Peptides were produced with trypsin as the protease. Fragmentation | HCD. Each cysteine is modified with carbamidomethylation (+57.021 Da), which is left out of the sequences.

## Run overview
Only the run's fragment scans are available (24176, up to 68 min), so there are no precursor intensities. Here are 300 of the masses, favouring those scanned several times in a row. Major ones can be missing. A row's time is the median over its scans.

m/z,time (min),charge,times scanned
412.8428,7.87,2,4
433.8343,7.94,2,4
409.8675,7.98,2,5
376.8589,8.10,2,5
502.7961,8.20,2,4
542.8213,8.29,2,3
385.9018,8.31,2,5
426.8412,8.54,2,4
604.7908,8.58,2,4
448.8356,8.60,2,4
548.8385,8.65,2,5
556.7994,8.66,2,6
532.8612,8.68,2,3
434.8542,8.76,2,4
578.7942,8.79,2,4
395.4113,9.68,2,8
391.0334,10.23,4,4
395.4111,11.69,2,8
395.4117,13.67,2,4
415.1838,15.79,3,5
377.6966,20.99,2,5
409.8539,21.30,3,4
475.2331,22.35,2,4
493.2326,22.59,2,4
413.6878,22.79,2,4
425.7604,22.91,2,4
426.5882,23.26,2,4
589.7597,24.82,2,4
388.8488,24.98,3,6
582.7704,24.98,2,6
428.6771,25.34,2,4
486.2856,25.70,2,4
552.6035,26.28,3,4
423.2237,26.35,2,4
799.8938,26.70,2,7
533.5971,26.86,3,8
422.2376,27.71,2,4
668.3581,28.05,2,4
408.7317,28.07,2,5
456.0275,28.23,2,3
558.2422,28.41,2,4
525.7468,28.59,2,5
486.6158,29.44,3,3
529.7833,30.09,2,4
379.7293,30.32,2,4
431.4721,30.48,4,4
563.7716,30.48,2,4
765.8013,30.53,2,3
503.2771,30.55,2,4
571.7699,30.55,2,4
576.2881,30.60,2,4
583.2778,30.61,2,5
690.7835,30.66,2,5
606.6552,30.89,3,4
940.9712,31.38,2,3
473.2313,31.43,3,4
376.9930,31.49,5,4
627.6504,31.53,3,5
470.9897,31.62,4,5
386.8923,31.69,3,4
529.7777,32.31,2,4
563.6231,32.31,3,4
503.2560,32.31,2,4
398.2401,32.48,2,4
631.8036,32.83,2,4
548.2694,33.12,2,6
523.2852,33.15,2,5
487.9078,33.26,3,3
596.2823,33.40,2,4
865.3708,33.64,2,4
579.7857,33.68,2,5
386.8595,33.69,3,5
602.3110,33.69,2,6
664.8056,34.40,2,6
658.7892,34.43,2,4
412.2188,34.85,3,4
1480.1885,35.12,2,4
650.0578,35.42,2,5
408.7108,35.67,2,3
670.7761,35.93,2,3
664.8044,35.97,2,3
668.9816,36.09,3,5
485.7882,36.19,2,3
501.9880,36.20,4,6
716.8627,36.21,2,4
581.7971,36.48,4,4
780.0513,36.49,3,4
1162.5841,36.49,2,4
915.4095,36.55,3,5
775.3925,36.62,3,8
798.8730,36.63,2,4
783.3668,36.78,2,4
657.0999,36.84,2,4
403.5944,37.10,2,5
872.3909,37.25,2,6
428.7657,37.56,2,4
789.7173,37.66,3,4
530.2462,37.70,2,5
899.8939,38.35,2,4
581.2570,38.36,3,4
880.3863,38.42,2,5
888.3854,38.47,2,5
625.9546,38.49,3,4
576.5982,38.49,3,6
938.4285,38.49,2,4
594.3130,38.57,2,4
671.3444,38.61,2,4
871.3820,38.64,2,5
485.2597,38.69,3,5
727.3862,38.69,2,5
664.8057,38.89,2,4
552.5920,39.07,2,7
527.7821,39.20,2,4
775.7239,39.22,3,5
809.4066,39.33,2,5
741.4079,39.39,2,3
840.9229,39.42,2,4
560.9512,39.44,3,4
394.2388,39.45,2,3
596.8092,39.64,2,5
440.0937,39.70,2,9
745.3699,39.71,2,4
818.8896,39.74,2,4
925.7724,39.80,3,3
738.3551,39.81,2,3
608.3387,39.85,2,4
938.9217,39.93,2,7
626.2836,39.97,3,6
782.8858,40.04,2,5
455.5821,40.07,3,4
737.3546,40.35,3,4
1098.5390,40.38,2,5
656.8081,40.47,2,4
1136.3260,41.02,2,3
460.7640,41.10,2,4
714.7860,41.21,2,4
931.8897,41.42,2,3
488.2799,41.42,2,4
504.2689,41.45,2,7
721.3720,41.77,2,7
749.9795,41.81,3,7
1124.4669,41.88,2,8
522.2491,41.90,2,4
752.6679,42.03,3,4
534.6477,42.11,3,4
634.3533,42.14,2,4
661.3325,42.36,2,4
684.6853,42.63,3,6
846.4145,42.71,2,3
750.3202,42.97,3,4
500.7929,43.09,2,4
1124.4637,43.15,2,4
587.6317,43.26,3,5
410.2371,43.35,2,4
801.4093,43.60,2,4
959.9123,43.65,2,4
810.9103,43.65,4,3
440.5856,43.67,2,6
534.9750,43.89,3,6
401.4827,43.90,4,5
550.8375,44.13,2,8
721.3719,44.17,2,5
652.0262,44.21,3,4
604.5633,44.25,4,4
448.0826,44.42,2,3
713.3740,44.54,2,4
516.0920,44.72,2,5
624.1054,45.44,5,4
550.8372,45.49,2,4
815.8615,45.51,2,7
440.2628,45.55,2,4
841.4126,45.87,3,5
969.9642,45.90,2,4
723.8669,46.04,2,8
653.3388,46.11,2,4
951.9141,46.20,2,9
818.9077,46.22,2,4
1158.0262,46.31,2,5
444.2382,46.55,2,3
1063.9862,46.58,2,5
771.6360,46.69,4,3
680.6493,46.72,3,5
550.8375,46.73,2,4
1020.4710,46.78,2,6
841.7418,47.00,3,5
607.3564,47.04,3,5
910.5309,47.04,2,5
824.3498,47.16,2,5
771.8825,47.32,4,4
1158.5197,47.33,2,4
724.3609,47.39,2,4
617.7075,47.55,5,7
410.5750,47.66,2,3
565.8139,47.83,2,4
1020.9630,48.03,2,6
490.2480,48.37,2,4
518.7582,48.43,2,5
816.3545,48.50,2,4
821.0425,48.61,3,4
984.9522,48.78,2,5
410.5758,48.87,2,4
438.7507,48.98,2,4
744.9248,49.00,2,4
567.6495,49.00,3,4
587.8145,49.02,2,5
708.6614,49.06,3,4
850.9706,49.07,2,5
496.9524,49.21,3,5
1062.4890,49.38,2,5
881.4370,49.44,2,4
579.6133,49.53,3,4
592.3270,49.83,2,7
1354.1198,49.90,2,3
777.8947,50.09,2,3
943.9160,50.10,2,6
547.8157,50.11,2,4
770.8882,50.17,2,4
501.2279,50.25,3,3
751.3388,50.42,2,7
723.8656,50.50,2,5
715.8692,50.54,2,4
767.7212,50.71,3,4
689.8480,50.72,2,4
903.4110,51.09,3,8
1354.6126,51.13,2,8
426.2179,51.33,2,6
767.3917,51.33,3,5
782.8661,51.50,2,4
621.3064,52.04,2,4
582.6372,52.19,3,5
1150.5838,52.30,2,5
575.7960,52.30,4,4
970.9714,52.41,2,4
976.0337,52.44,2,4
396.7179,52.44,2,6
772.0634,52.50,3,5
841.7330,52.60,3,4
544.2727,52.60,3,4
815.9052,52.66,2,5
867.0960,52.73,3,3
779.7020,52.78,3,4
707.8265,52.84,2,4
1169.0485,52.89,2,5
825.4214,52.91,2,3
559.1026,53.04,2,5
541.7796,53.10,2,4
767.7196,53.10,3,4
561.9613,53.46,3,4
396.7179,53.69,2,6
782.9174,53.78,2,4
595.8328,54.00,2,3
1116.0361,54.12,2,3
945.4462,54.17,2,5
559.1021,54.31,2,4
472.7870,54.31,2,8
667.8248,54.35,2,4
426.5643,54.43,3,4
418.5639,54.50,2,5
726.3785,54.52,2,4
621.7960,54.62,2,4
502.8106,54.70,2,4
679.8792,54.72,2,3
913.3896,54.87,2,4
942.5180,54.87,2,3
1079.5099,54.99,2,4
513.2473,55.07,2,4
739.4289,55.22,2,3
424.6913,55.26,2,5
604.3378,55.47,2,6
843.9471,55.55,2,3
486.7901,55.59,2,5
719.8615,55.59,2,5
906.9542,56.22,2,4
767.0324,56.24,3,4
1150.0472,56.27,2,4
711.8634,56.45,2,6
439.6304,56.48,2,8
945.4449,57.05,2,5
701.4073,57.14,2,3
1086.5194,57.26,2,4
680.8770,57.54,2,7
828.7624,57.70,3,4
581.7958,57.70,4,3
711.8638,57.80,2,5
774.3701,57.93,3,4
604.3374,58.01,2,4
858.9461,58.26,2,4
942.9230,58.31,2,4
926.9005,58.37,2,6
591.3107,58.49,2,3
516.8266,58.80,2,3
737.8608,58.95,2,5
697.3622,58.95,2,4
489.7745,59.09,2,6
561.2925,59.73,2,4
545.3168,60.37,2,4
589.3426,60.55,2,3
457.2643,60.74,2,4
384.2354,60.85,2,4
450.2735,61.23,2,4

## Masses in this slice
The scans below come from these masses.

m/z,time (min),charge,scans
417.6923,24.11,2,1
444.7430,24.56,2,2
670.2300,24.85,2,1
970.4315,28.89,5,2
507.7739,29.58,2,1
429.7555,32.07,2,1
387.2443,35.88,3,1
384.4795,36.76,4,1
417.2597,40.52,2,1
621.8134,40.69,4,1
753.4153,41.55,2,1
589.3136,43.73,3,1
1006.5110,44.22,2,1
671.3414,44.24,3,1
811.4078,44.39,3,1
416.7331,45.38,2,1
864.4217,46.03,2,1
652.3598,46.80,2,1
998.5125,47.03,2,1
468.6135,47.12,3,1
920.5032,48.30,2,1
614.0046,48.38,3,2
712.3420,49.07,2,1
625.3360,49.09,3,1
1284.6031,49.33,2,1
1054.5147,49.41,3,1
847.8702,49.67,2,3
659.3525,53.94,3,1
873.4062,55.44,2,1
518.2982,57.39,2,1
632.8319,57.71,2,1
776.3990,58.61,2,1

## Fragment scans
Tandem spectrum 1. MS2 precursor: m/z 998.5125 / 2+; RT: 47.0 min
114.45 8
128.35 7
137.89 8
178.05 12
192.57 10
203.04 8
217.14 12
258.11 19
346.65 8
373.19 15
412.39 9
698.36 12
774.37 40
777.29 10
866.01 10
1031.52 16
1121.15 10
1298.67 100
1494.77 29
Identified fragments: y7 (774.37) | y10 +SAV (1031.52) | y13 +PGI (1298.67) | y15 +PV (1494.77) | b3 +LMQ (373.19) | b6 +EPV (698.36) | a2 (217.14) | int(QE) (258.11)
Possible sequences:
1. LMQEPVPGISAVPSETNAR 90%

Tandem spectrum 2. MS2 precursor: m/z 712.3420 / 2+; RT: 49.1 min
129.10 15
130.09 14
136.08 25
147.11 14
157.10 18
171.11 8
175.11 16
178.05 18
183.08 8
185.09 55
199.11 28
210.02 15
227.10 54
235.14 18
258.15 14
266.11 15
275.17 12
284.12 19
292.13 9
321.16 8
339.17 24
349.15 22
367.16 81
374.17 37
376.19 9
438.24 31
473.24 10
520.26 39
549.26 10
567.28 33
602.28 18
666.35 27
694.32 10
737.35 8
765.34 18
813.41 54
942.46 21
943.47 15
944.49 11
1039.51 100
Identified fragments: y1 +K (147.11) | y2 +Q (275.17) | y3 +Y (438.24) | y4 +E (567.28) | y5 +V (666.35) | y6 +F (813.41) | y7 +E (942.46) | y8 +P (1039.51) | y8++ (520.26) | b2 +(pyro)-QA (183.08) | b3 +T (284.12) | y1-H2O (129.10) | y1-NH3 (130.09) | y2-NH3 (258.15) | y4-H2O (549.26) | b3-H2O (266.11) | b4-H2O (367.16) | int(TP-CO) (171.11) | int(TP) (199.11) | int(PE) (227.10) | int(YQ) (292.13) | int(PEF) (374.17) | int(EFV) (376.19) | int(PEFV) (473.24) | int(PEFVE) (602.28) | imm Y (136.08)
Possible sequences:
1. (pyro)-QATTPEFVEYQK 99%

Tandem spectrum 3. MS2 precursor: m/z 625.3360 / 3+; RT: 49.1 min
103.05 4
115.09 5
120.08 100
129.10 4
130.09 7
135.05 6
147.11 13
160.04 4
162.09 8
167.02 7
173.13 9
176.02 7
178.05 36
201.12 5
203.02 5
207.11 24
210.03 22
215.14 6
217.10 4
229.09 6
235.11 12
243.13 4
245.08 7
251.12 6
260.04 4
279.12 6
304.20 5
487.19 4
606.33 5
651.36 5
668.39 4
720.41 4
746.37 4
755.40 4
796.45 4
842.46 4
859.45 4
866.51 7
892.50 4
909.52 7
Identified fragments: no assignments
Possible sequences: no reliable match

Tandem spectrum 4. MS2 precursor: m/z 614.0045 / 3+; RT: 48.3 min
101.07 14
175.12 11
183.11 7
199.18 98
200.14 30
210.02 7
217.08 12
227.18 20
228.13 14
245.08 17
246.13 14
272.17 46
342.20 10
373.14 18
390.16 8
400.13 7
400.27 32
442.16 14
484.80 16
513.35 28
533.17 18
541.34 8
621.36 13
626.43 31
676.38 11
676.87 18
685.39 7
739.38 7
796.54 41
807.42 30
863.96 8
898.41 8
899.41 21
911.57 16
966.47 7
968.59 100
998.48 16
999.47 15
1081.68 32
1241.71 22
Identified fragments: y1 +R (175.12) | y2 +P (272.17) | y3 +K (400.27) | y4 +L (513.35) | y5 +L (626.43) | y7 +GL (796.54) | y8 +D (911.57) | y9 +G (968.59) | y9++ (484.80) | y10 +I (1081.68) | y10++ (541.34) | y11 +C (1241.71) | y11++ (621.36) | y12++ +Q (685.39) | y14++ +DE (807.42) | y15++ +I (863.96) | b2 +II (227.18) | b3 +D (342.20) | y12-H2O++ (676.38) | y12-NH3++ (676.87) | a2 (199.18) | int(DE-CO) (217.08) | int(DE) (245.08) | int(DEQ) (373.14) | int(DEQC) (533.17) | imm Q (101.07)
Possible sequences:
1. IIDEQCIGDGLLLKPR 99%

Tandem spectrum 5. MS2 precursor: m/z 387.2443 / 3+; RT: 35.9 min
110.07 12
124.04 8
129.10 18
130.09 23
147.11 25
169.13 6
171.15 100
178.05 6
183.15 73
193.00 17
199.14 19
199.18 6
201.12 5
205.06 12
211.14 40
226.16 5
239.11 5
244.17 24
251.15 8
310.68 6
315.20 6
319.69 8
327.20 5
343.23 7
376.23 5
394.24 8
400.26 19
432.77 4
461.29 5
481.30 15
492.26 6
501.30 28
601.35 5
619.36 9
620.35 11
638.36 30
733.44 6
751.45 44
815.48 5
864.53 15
Identified fragments: y1 +K (147.11) | y3 +PV (343.23) | y4 +G (400.26) | y5 +T (501.30) | y6 +H (638.36) | y6++ (319.69) | y7 +I (751.45) | y7++ (376.23) | y8 +I (864.53) | y8++ (432.77) | y9++ +P (481.30) | b2 +VV (199.14) | y1-H2O (129.10) | y1-NH3 (130.09) | y6-H2O (620.35) | y6-H2O++ (310.68) | y7-H2O (733.44) | a2 (171.15) | int(PI-CO) (183.15) | int(PI) (211.14) | int(HT) (239.11) | int(IH) (251.15) | int(PIIH) (461.29) | int(PIIHTG) (619.36) | imm H (110.07)
Possible sequences:
1. VVPIIHTGPVK 98%

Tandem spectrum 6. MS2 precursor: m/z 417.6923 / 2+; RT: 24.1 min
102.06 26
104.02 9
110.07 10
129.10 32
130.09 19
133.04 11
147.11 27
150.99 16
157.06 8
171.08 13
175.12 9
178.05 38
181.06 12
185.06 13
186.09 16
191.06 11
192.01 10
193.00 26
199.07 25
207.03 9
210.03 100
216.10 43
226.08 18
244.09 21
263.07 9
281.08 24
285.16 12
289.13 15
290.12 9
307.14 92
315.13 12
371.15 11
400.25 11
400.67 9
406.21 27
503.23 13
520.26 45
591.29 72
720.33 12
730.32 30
Identified fragments: y1 +K (147.11) | y2 +C (307.14) | y3 +V (406.21) | y4 +N (520.26) | y5 +A (591.29) | y6 +E (720.33) | b2 +NE (244.09) | b3 +A (315.13) | y1-H2O (129.10) | y1-NH3 (130.09) | y2-H2O (289.13) | y2-NH3 (290.12) | y4-NH3 (503.23) | b2-H2O (226.08) | a2 (216.10) | int(AN) (186.09) | int(ANV) (285.16) | imm E (102.06) | imm C(cam) (133.04)
Possible sequences:
1. NEANVCK 99%

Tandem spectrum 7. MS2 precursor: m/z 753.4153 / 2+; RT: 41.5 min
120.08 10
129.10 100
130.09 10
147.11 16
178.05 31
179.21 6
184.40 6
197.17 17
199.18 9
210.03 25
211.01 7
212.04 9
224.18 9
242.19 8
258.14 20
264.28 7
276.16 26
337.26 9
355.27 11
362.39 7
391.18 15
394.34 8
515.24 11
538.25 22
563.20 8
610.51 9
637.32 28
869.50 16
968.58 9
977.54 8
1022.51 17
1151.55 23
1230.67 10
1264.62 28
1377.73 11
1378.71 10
Identified fragments: y1 +K (147.11) | y2 +E (276.16) | y3 +D (391.18) | y4 +F (538.25) | y5 +V (637.32) | y9 (1022.51) | y10 +E (1151.55) | y12 +LI (1377.73) | b2 +KL (242.19) | b3 +I (355.27) | b8 (869.50) | b9 +V (968.58) | b11 +FD (1230.67) | y1-H2O (129.10) | y1-NH3 (130.09) | y2-H2O (258.14) | b2-H2O (224.18) | b3-H2O (337.26) | imm F (120.08)
Possible sequences:
1. KLIESNAIVFDEK 99%

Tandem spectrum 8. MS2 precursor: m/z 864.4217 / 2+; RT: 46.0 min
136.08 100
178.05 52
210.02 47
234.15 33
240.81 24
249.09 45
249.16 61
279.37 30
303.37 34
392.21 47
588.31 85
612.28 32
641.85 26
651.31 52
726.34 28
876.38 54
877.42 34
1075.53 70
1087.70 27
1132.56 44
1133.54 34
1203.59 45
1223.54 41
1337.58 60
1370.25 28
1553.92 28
Identified fragments: y2 +SK (234.15) | y4 +SA (392.21) | y6 +CV (651.31) | y10 (1075.53) | y11 +G (1132.56) | y12 +A (1203.59) | y14++ +TM(ox) (726.34) | a2 (249.16) | int(TM(ox)) (249.09) | imm Y (136.08)
Possible sequences:
1. YITM(ox)AGPDVLCVSASK 90%

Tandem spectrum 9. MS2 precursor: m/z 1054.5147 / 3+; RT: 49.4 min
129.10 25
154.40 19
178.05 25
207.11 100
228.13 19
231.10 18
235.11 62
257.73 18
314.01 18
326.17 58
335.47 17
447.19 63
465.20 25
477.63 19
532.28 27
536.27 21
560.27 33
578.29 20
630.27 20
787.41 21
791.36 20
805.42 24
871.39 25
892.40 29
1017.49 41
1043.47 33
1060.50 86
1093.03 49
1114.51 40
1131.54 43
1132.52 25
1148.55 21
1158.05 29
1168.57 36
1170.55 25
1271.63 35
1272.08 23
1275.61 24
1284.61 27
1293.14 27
Identified fragments: y4 (532.28) | y7 +SGD (791.36) | y8 +T (892.40) | y10 +PA (1060.50) | y11 +A (1131.54) | b2 +SF (235.11) | b4 +ET (465.20) | b5 +L (578.29) | b7 +NI (805.42) | y1-H2O (129.10) | y10-NH3 (1043.47) | y11-NH3 (1114.51) | y22-NH3++ (1170.55) | b4-H2O (447.19) | b5-H2O (560.27) | b7-H2O (787.41) | a2 (207.11) | int(LN) (228.13) | int(ET) (231.10) | int(PDI) (326.17)
Possible sequences:
1. SFETLNIEPDIVKTEQADAPATSGDNNR(cit)K 55%
2. SFETLNIEPDIVKTEQADAPATSGDNN(deam)RK 25%
3. SFETLNIEPDIVKTEQADAPATSGDN(deam)NRK 10%
These differ only in where the modification sits.

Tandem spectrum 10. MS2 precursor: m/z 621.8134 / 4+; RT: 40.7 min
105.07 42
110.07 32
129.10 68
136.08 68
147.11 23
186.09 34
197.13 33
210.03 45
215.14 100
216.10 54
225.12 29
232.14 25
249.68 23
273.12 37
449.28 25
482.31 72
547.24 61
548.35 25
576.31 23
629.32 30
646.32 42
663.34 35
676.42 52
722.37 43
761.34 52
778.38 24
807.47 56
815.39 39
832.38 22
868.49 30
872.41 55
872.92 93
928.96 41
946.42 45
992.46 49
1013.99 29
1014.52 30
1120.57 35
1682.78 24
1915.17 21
Identified fragments: y2 +GR (232.14) | y6 (576.31) | y7 +S (663.34) | y8 +D (778.38) | y10 +VD (992.46) | y11 +K (1120.57) | y12++ +H (629.32) | y14++ +VS (722.37) | y16++ +AD (815.39) | y17++ +N (872.41) | y18++ +I (928.96) | y20++ +GL (1013.99) | y7-NH3 (646.32) | y8-NH3 (761.34) | b2-H2O (225.12) | a2 (215.14) | int(QG) (186.09) | int(SQ) (216.10) | int(SQG) (273.12) | imm H (110.07) | y17++ 13C (872.92)
Possible sequences:
1. ELSQGLINADVSHKVDDSSGSIGR 99%

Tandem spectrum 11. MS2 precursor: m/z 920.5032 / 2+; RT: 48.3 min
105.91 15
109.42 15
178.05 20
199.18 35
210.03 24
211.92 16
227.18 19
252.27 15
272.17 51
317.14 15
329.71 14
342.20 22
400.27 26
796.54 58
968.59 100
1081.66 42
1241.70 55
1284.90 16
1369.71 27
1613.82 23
The same neutral mass as scan 4, in a different charge state and at about the same time. Shared peaks include that scan's b2, b3, y2, y3, y7, y9, y10 and y11.
Identified fragments: y2 +PR (272.17) | y3 +K (400.27) | y7 (796.54) | y9 +GD (968.59) | y10 +I (1081.66) | y11 +C (1241.70) | y14 +DEQ (1613.82) | b2 +II (227.18) | b3 +D (342.20) | a2 (199.18)
Possible sequences:
1. IIDEQCIGDGLLLKPR 99%

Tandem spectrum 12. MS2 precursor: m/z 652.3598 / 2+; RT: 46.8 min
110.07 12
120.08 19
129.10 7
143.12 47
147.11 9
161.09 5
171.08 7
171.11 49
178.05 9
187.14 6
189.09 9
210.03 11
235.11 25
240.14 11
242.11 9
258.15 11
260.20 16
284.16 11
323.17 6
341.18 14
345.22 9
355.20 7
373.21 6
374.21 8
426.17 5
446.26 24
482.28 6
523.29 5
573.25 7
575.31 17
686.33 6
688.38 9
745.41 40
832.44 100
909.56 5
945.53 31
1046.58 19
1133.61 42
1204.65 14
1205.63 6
Identified fragments: y1 +K (147.11) | y2 +L (260.20) | y4 +GE (446.26) | y5 +E (575.31) | y7 +GL (745.41) | y7++ (373.21) | y8 +S (832.44) | y9 +L (945.53) | y10 +T (1046.58) | y11 +S (1133.61) | y12 +A (1204.65) | b2 +VA (171.11) | b3 +S (258.15) | y1-H2O (129.10) | b3-H2O (240.14) | b4-H2O (341.18) | a2 (143.12) | int(ST-CO) (161.09) | int(ST-H2O) (171.08) | int(ST) (189.09)
Possible sequences:
1. VASTLSGLEGELK 99%

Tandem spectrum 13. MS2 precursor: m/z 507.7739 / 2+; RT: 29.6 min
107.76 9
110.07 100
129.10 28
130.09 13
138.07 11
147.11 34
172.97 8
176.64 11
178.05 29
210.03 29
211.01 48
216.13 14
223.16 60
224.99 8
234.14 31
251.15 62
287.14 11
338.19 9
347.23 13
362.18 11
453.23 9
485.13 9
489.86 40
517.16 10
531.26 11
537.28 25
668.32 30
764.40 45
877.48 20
Identified fragments: y1 +K (147.11) | y2 +S (234.14) | y3 +L (347.23) | y7 (764.40) | y8 +L (877.48) | b2 +HL (251.15) | b3 +S (338.19) | b5 +QA (537.28) | b6 +M (668.32) | y1-H2O (129.10) | y1-NH3 (130.09) | y2-H2O (216.13) | a2 (223.16) | int(SQA) (287.14) | imm H (110.07)
Possible sequences:
1. HLSQAMLSK 99%

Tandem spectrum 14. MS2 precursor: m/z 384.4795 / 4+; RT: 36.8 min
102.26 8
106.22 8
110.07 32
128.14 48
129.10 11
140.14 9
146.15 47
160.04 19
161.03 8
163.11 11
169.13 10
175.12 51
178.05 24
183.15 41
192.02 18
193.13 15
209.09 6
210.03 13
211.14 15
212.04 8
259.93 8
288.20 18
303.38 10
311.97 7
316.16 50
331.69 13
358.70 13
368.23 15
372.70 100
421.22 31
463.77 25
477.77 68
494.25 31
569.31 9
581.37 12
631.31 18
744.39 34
Identified fragments: y1 +R (175.12) | y2 +L (288.20) | y3++ +P (193.13) | y5 +PV (581.37) | b4 (494.25) | b5 +H (631.31) | b5++ (316.16) | b6 +L (744.39) | b6++ (372.70) | b7++ +P (421.22) | b8++ +L (477.77) | y3-NH3 (368.23) | int(LP-CO) (183.15) | int(LP) (211.14) | imm H (110.07)
Possible sequences:
1. RAEHHLPLPVPLR 99%

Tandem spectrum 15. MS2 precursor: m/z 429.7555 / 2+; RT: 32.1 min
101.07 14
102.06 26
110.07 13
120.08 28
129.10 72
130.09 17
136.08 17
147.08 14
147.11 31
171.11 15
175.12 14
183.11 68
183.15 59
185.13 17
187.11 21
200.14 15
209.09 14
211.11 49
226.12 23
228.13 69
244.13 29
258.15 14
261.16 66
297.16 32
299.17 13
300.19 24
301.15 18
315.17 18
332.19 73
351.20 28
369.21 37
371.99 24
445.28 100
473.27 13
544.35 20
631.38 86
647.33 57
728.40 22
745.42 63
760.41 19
Identified fragments: y1 +K (147.11) | y2 +N (261.16) | y3 +A (332.19) | y4 +L (445.28) | y5 +V (544.35) | y6 +S (631.38) | y7 +N (745.42) | b2 +LN (228.13) | b3 +S (315.17) | y1-H2O (129.10) | y1-NH3 (130.09) | y2-NH3 (244.13) | y7-NH3 (728.40) | b2-NH3 (211.11) | b3-H2O (297.16) | a2 (200.14) | int(LA) (185.13) | int(SV) (187.11) | int(LAN) (299.17) | int(SVL) (300.19) | int(NSV) (301.15)
Possible sequences:
1. LNSVLANK 99%

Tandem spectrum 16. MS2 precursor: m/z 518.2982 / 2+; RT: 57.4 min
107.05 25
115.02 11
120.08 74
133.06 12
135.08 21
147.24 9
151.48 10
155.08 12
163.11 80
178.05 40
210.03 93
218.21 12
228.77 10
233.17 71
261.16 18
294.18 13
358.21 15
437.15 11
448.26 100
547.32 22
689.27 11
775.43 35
Identified fragments: y2 +FK (294.18) | y4 +PG (448.26) | y5 +V (547.32) | y7 +LD (775.43) | b2 +LF (261.16) | a2 (233.17) | int(PG) (155.08) | imm F (120.08)
Possible sequences:
1. LFLDVPGFK 98%

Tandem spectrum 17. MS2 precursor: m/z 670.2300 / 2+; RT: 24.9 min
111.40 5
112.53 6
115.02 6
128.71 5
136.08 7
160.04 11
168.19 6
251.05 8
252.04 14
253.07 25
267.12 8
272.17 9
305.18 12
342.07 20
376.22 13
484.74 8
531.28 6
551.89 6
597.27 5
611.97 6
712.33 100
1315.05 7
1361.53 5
Identified fragments: no assignments
Possible sequences: unidentified

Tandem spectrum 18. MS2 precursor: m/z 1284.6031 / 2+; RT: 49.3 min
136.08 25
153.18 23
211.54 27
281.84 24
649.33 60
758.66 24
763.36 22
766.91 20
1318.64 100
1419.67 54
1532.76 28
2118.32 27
Identified fragments: y7 (649.33) | y8 +N (763.36) | y13 (1318.64) | y14 +T (1419.67) | y15 +L (1532.76) | imm Y (136.08)
Possible sequences:
1. EVYEGEVTELTPVETENPAGGYGK 60%

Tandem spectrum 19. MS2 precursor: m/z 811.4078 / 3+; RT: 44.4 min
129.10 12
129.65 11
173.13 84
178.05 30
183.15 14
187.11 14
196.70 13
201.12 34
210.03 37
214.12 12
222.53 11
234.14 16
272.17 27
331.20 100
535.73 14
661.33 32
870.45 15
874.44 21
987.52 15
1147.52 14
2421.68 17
Identified fragments: y2 +SK (234.14) | y3 +P (331.20) | y6 +GCI (661.33) | y8 +NV (874.44) | y9 +L (987.52) | b2 +TV (201.12) | y1-H2O (129.10) | a2 (173.13) | int(VS) (187.11) | int(NV) (214.12)
Possible sequences:
1. TVSVEKDPTLGGTCLNVGCIPSK 90%

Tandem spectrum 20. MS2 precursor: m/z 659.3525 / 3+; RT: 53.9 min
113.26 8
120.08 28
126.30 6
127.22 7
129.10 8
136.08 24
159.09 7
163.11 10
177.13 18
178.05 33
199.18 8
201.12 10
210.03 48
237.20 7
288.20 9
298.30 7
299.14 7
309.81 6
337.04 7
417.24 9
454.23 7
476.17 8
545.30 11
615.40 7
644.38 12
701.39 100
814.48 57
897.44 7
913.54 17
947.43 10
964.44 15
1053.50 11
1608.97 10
Identified fragments: y2 +IR (288.20) | y3 +E (417.24) | y4 +Q (545.30) | y5 +V (644.38) | y6 +G (701.39) | y7 +L (814.48) | y8 +V (913.54) | b8 (964.44) | imm Y (136.08)
Possible sequences:
1. Q(deam)TLERGYDVVLGVQEIR 90%

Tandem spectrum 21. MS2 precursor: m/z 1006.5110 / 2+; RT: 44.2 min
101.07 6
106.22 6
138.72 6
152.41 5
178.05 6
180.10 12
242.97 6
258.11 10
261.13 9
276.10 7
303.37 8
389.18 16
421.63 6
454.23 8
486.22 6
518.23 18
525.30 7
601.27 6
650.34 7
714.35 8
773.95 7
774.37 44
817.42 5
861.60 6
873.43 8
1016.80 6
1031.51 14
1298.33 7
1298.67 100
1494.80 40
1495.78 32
Compared with scan 1, the neutral mass is about 16.00 Da heavier. Shared peaks include scan 1's y7, y10, y13 and y15. Shifted by that mass: that scan's b3 to 389.18, b6 to 714.35.
Identified fragments: y7 (774.37) | y8 +V (873.43) | y10 +SA (1031.51) | y13 +PGI (1298.67) | y15 +PV (1494.80) | b2 +LM(ox) (261.13) | b3 +Q (389.18) | b4 +E (518.23) | b6 +PV (714.35) | b4-CH4SO (454.23) | int(QE) (258.11) | int(M(ox)Q) (276.10) | int(PGISAV) (525.30) | imm Q (101.07)
Possible sequences:
1. LM(ox)QEPVPGISAVPSETNAR 90%

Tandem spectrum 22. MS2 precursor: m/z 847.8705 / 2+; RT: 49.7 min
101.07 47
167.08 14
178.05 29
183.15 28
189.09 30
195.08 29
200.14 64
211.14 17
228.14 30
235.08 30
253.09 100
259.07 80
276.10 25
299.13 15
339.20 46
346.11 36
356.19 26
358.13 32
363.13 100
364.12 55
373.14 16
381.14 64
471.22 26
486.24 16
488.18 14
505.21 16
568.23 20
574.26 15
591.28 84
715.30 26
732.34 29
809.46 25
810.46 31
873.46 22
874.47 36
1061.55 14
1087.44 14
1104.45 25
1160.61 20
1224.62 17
Identified fragments: y2 +M(ox)S (253.09) | y3 +Q (381.14) | y5 +PI (591.28) | b2 +NL (228.14) | b3 +Q (356.19) | b4 +D (471.22) | b6 +NF (732.34) | b9 +QED (1104.45) | y2-CH4SO (189.09) | y2-H2O (235.08) | y3-H2O (363.13) | y3-NH3 (364.12) | y5-NH3 (574.26) | b5-NH3 (568.23) | b6-NH3 (715.30) | b9-NH3 (1087.44) | a2 (200.14) | int(PI-CO) (183.15) | int(PI) (211.14) | int(QM(ox)) (276.10) | int(PIQ) (339.20) | int(QDN) (358.13) | int(QED) (373.14) | int(PIQM(ox)) (486.24) | int(QDNF) (505.21) | imm Q (101.07)
Possible sequences:
1. NLQDNFQEDPIQM(ox)S 99%

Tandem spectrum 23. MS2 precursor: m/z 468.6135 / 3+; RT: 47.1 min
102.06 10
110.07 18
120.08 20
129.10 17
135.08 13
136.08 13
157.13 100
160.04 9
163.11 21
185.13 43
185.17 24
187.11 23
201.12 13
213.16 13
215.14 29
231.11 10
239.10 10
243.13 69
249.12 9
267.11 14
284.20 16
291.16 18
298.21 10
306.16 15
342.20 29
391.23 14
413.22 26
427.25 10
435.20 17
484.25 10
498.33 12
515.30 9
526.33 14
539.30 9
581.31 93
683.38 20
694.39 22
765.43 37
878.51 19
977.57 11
Identified fragments: y3 +HEK (413.22) | y4 +A (484.25) | y5 +P (581.31) | y5++ (291.16) | y6 +L (694.39) | y7 +A (765.43) | y8 +I (878.51) | y9 +V (977.57) | b2 +AI (185.13) | b3 +L (298.21) | b4 +E (427.25) | b5 +V (526.33) | y1-H2O (129.10) | a2 (157.13) | a5 (498.33) | int(VI-CO) (185.17) | int(VI) (213.16) | int(LE-CO) (215.14) | int(LE) (243.13) | int(HE) (267.11) | int(VIA) (284.20) | int(PAH) (306.16) | int(LEV) (342.20) | int(PAHE) (435.20) | imm E (102.06) | imm H (110.07)
Possible sequences:
1. AILEVIALPAHEK 99%

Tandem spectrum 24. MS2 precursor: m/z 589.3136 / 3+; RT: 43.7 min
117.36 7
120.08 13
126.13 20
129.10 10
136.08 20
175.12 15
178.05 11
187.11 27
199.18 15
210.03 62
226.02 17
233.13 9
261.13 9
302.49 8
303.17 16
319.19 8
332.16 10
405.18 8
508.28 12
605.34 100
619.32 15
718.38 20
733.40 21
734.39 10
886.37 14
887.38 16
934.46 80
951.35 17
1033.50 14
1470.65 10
Identified fragments: y1 +R (175.12) | y4 +YAV (508.28) | y5 +P (605.34) | y5++ (303.17) | y6 +Q (733.40) | b5 (619.32) | b8 +VTD (934.46) | int(SV) (187.11) | int(PYA) (332.16) | imm F (120.08) | imm Y (136.08)
Possible sequences:
1. VREFSVTDVQPYAVR 99%

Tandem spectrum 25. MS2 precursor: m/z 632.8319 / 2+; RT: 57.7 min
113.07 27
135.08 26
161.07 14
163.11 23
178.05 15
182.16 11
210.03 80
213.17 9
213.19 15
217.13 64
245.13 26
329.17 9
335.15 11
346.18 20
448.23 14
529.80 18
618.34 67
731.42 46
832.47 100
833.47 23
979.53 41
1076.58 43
Identified fragments: y2 +CR (335.15) | y3 +I (448.23) | y5 +GL (618.34) | y6 +L (731.42) | y7 +T (832.47) | y8 +F (979.53) | y9 +P (1076.58) | y9-H2O++ (529.80) | a2 (161.07) | int(PF-CO) (217.13) | int(PF) (245.13) | int(PFT) (346.18)
Possible sequences:
1. GMPFTLGLICR 99%

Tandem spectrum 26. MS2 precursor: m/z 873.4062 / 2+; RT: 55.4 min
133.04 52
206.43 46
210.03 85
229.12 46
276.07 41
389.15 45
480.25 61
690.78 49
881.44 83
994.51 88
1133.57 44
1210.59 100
Identified fragments: y4 (480.25) | y8 (881.44) | y9 +I (994.51) | y11 +SE (1210.59) | b2 +ID (229.12) | b3 +C (389.15) | imm C(cam) (133.04)
Possible sequences:
1. IDCFSEIQSSVFGEK 90%

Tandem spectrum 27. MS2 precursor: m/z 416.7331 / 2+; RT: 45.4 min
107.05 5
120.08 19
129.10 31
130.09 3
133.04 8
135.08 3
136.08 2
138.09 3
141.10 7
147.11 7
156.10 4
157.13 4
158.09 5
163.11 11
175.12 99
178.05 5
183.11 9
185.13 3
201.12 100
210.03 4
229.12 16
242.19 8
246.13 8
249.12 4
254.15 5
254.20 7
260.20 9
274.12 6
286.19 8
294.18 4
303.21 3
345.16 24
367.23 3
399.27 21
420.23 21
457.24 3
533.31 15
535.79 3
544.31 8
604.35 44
Identified fragments: y1 +K (147.11) | y2 +I (260.20) | y3 +C (420.23) | y4 +I (533.31) | y5 +A (604.35) | b2 +DL (229.12) | y1-H2O (129.10) | y1-NH3 (130.09) | y2-H2O (242.19) | a2 (201.12) | int(AIC) (345.16) | imm C(cam) (133.04)
Possible sequences:
1. DLAICIK 90%

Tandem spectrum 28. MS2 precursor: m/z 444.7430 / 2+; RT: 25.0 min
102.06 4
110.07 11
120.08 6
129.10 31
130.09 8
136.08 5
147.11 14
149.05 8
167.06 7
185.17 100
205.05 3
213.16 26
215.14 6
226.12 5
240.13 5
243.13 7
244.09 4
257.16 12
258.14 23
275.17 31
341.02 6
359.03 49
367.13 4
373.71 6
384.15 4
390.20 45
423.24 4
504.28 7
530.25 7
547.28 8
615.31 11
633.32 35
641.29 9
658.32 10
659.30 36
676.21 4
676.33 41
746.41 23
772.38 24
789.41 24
Identified fragments: y1 +K (147.11) | y2 +Q (275.17) | y3 +D (390.20) | y4 +R(cit) (547.28) | y5 +E (676.33) | y6 +L (789.41) | b2 +VL (213.16) | y1-H2O (129.10) | y1-NH3 (130.09) | y2-H2O (257.16) | y2-NH3 (258.14) | y4-NH3 (530.25) | y5-H2O (658.32) | y5-NH3 (659.30) | y6-NH3 (772.38) | a2 (185.17) | int(LE-CO) (215.14) | int(LE) (243.13) | int(DQ) (244.09) | imm E (102.06)
Possible sequences:
1. VLER(cit)DQK 90%

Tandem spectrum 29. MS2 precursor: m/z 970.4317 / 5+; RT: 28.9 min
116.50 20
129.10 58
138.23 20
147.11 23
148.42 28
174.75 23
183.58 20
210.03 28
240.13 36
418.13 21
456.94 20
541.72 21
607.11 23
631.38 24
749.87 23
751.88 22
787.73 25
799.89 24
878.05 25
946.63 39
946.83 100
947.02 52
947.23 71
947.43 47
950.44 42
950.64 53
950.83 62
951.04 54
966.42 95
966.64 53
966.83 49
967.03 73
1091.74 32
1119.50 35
Identified fragments: no assignments
Possible sequences: unknown

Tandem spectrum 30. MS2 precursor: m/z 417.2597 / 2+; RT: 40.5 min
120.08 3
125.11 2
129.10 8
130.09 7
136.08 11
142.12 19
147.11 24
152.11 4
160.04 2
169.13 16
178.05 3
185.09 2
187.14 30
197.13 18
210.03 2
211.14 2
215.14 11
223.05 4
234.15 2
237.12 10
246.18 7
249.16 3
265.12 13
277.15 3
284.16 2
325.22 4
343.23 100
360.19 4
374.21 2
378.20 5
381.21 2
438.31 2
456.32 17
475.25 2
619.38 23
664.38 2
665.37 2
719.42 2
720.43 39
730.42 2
Identified fragments: y1 +K (147.11) | y2 +V (246.18) | y3 +P (343.23) | y4 +L (456.32) | y5 +Y (619.38) | y6 +T (720.43) | b2 +IT (215.14) | b3 +Y (378.20) | y1-H2O (129.10) | y1-NH3 (130.09) | y3-H2O (325.22) | y4-H2O (438.31) | b2-H2O (197.13) | b3-H2O (360.19) | a2 (187.14) | int(LP) (211.14) | int(TY-CO) (237.12) | int(YL-CO) (249.16) | int(TY) (265.12) | int(YL) (277.15) | int(YLP) (374.21) | imm Y (136.08)
Possible sequences:
1. ITYLPVK 99%

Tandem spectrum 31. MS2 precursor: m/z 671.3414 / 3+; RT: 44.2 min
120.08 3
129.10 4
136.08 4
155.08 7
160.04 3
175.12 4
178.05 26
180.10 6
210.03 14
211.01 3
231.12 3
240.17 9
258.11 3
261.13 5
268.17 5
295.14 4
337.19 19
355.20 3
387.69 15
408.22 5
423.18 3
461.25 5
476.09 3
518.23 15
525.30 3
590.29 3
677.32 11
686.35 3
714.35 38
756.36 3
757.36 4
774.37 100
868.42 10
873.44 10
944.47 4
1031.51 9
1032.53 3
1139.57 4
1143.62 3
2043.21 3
Same neutral mass as scan 21, at another charge and at about the same time. Recurring here: that scan's b2, b4, b6, y7, y8 and y10.
Identified fragments: y1 +R (175.12) | y4 +TNA (461.25) | y5 +E (590.29) | y6 +S (677.32) | y7 +P (774.37) | y7++ (387.69) | y8 +V (873.44) | y9 +A (944.47) | y10 +S (1031.51) | b2 +LM(ox) (261.13) | b4 +QE (518.23) | b6 +PV (714.35) | b8 +PG (868.42) | b11 +ISA (1139.57) | y7-H2O (756.36) | y7-NH3 (757.36) | a6 (686.35) | int(PG) (155.08) | int(QE) (258.11) | int(PGI) (268.17) | int(PGIS) (355.20) | int(PGISAV) (525.30)
Possible sequences:
1. LM(ox)QEPVPGISAVPSETNAR 99%

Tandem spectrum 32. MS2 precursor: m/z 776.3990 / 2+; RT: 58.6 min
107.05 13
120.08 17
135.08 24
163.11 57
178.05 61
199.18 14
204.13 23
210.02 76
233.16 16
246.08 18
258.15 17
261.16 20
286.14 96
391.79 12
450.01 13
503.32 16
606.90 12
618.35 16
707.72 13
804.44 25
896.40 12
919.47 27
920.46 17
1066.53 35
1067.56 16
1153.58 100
Identified fragments: y2 +GK (204.13) | y5 +SVL (503.32) | y6 +D (618.35) | y8 +SV (804.44) | y9 +D (919.47) | y10 +F (1066.53) | y11 +S (1153.58) | b3 +GDL (286.14) | a3 (258.15) | imm F (120.08)
Possible sequences:
1. GDLISFDSVDSVLGK 99%

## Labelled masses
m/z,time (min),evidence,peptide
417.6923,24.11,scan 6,NEANVCK
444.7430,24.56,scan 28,VLER(cit)DQK
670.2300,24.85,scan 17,unknown
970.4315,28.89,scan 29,unknown
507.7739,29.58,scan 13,HLSQAMLSK
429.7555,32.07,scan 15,LNSVLANK
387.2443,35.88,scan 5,VVPIIHTGPVK
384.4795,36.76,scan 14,RAEHHLPLPVPLR
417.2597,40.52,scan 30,ITYLPVK
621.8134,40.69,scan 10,ELSQGLINADVSHKVDDSSGSIGR
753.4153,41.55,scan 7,KLIESNAIVFDEK
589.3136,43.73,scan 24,VREFSVTDVQPYAVR
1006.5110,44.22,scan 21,LM(ox)QEPVPGISAVPSETNAR
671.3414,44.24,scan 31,LM(ox)QEPVPGISAVPSETNAR
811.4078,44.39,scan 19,TVSVEKDPTLGGTCLNVGCIPSK
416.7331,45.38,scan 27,DLAICIK
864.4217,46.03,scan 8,YITM(ox)AGPDVLCVSASK
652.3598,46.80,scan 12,VASTLSGLEGELK
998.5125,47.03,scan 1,LMQEPVPGISAVPSETNAR
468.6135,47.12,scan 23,AILEVIALPAHEK
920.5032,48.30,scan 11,IIDEQCIGDGLLLKPR
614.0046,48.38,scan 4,IIDEQCIGDGLLLKPR
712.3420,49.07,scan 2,(pyro)-QATTPEFVEYQK
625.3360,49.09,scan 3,unknown
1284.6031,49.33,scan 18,EVYEGEVTELTPVETENPAGGYGK (uncertain)
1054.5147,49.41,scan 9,SFETLNIEPDIVKTEQADAPATSGDNNR(cit)K (site uncertain)
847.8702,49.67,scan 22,NLQDNFQEDPIQM(ox)S
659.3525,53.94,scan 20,Q(deam)TLERGYDVVLGVQEIR
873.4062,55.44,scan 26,IDCFSEIQSSVFGEK
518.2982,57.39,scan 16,LFLDVPGFK
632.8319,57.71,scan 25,GMPFTLGLICR
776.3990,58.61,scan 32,GDLISFDSVDSVLGK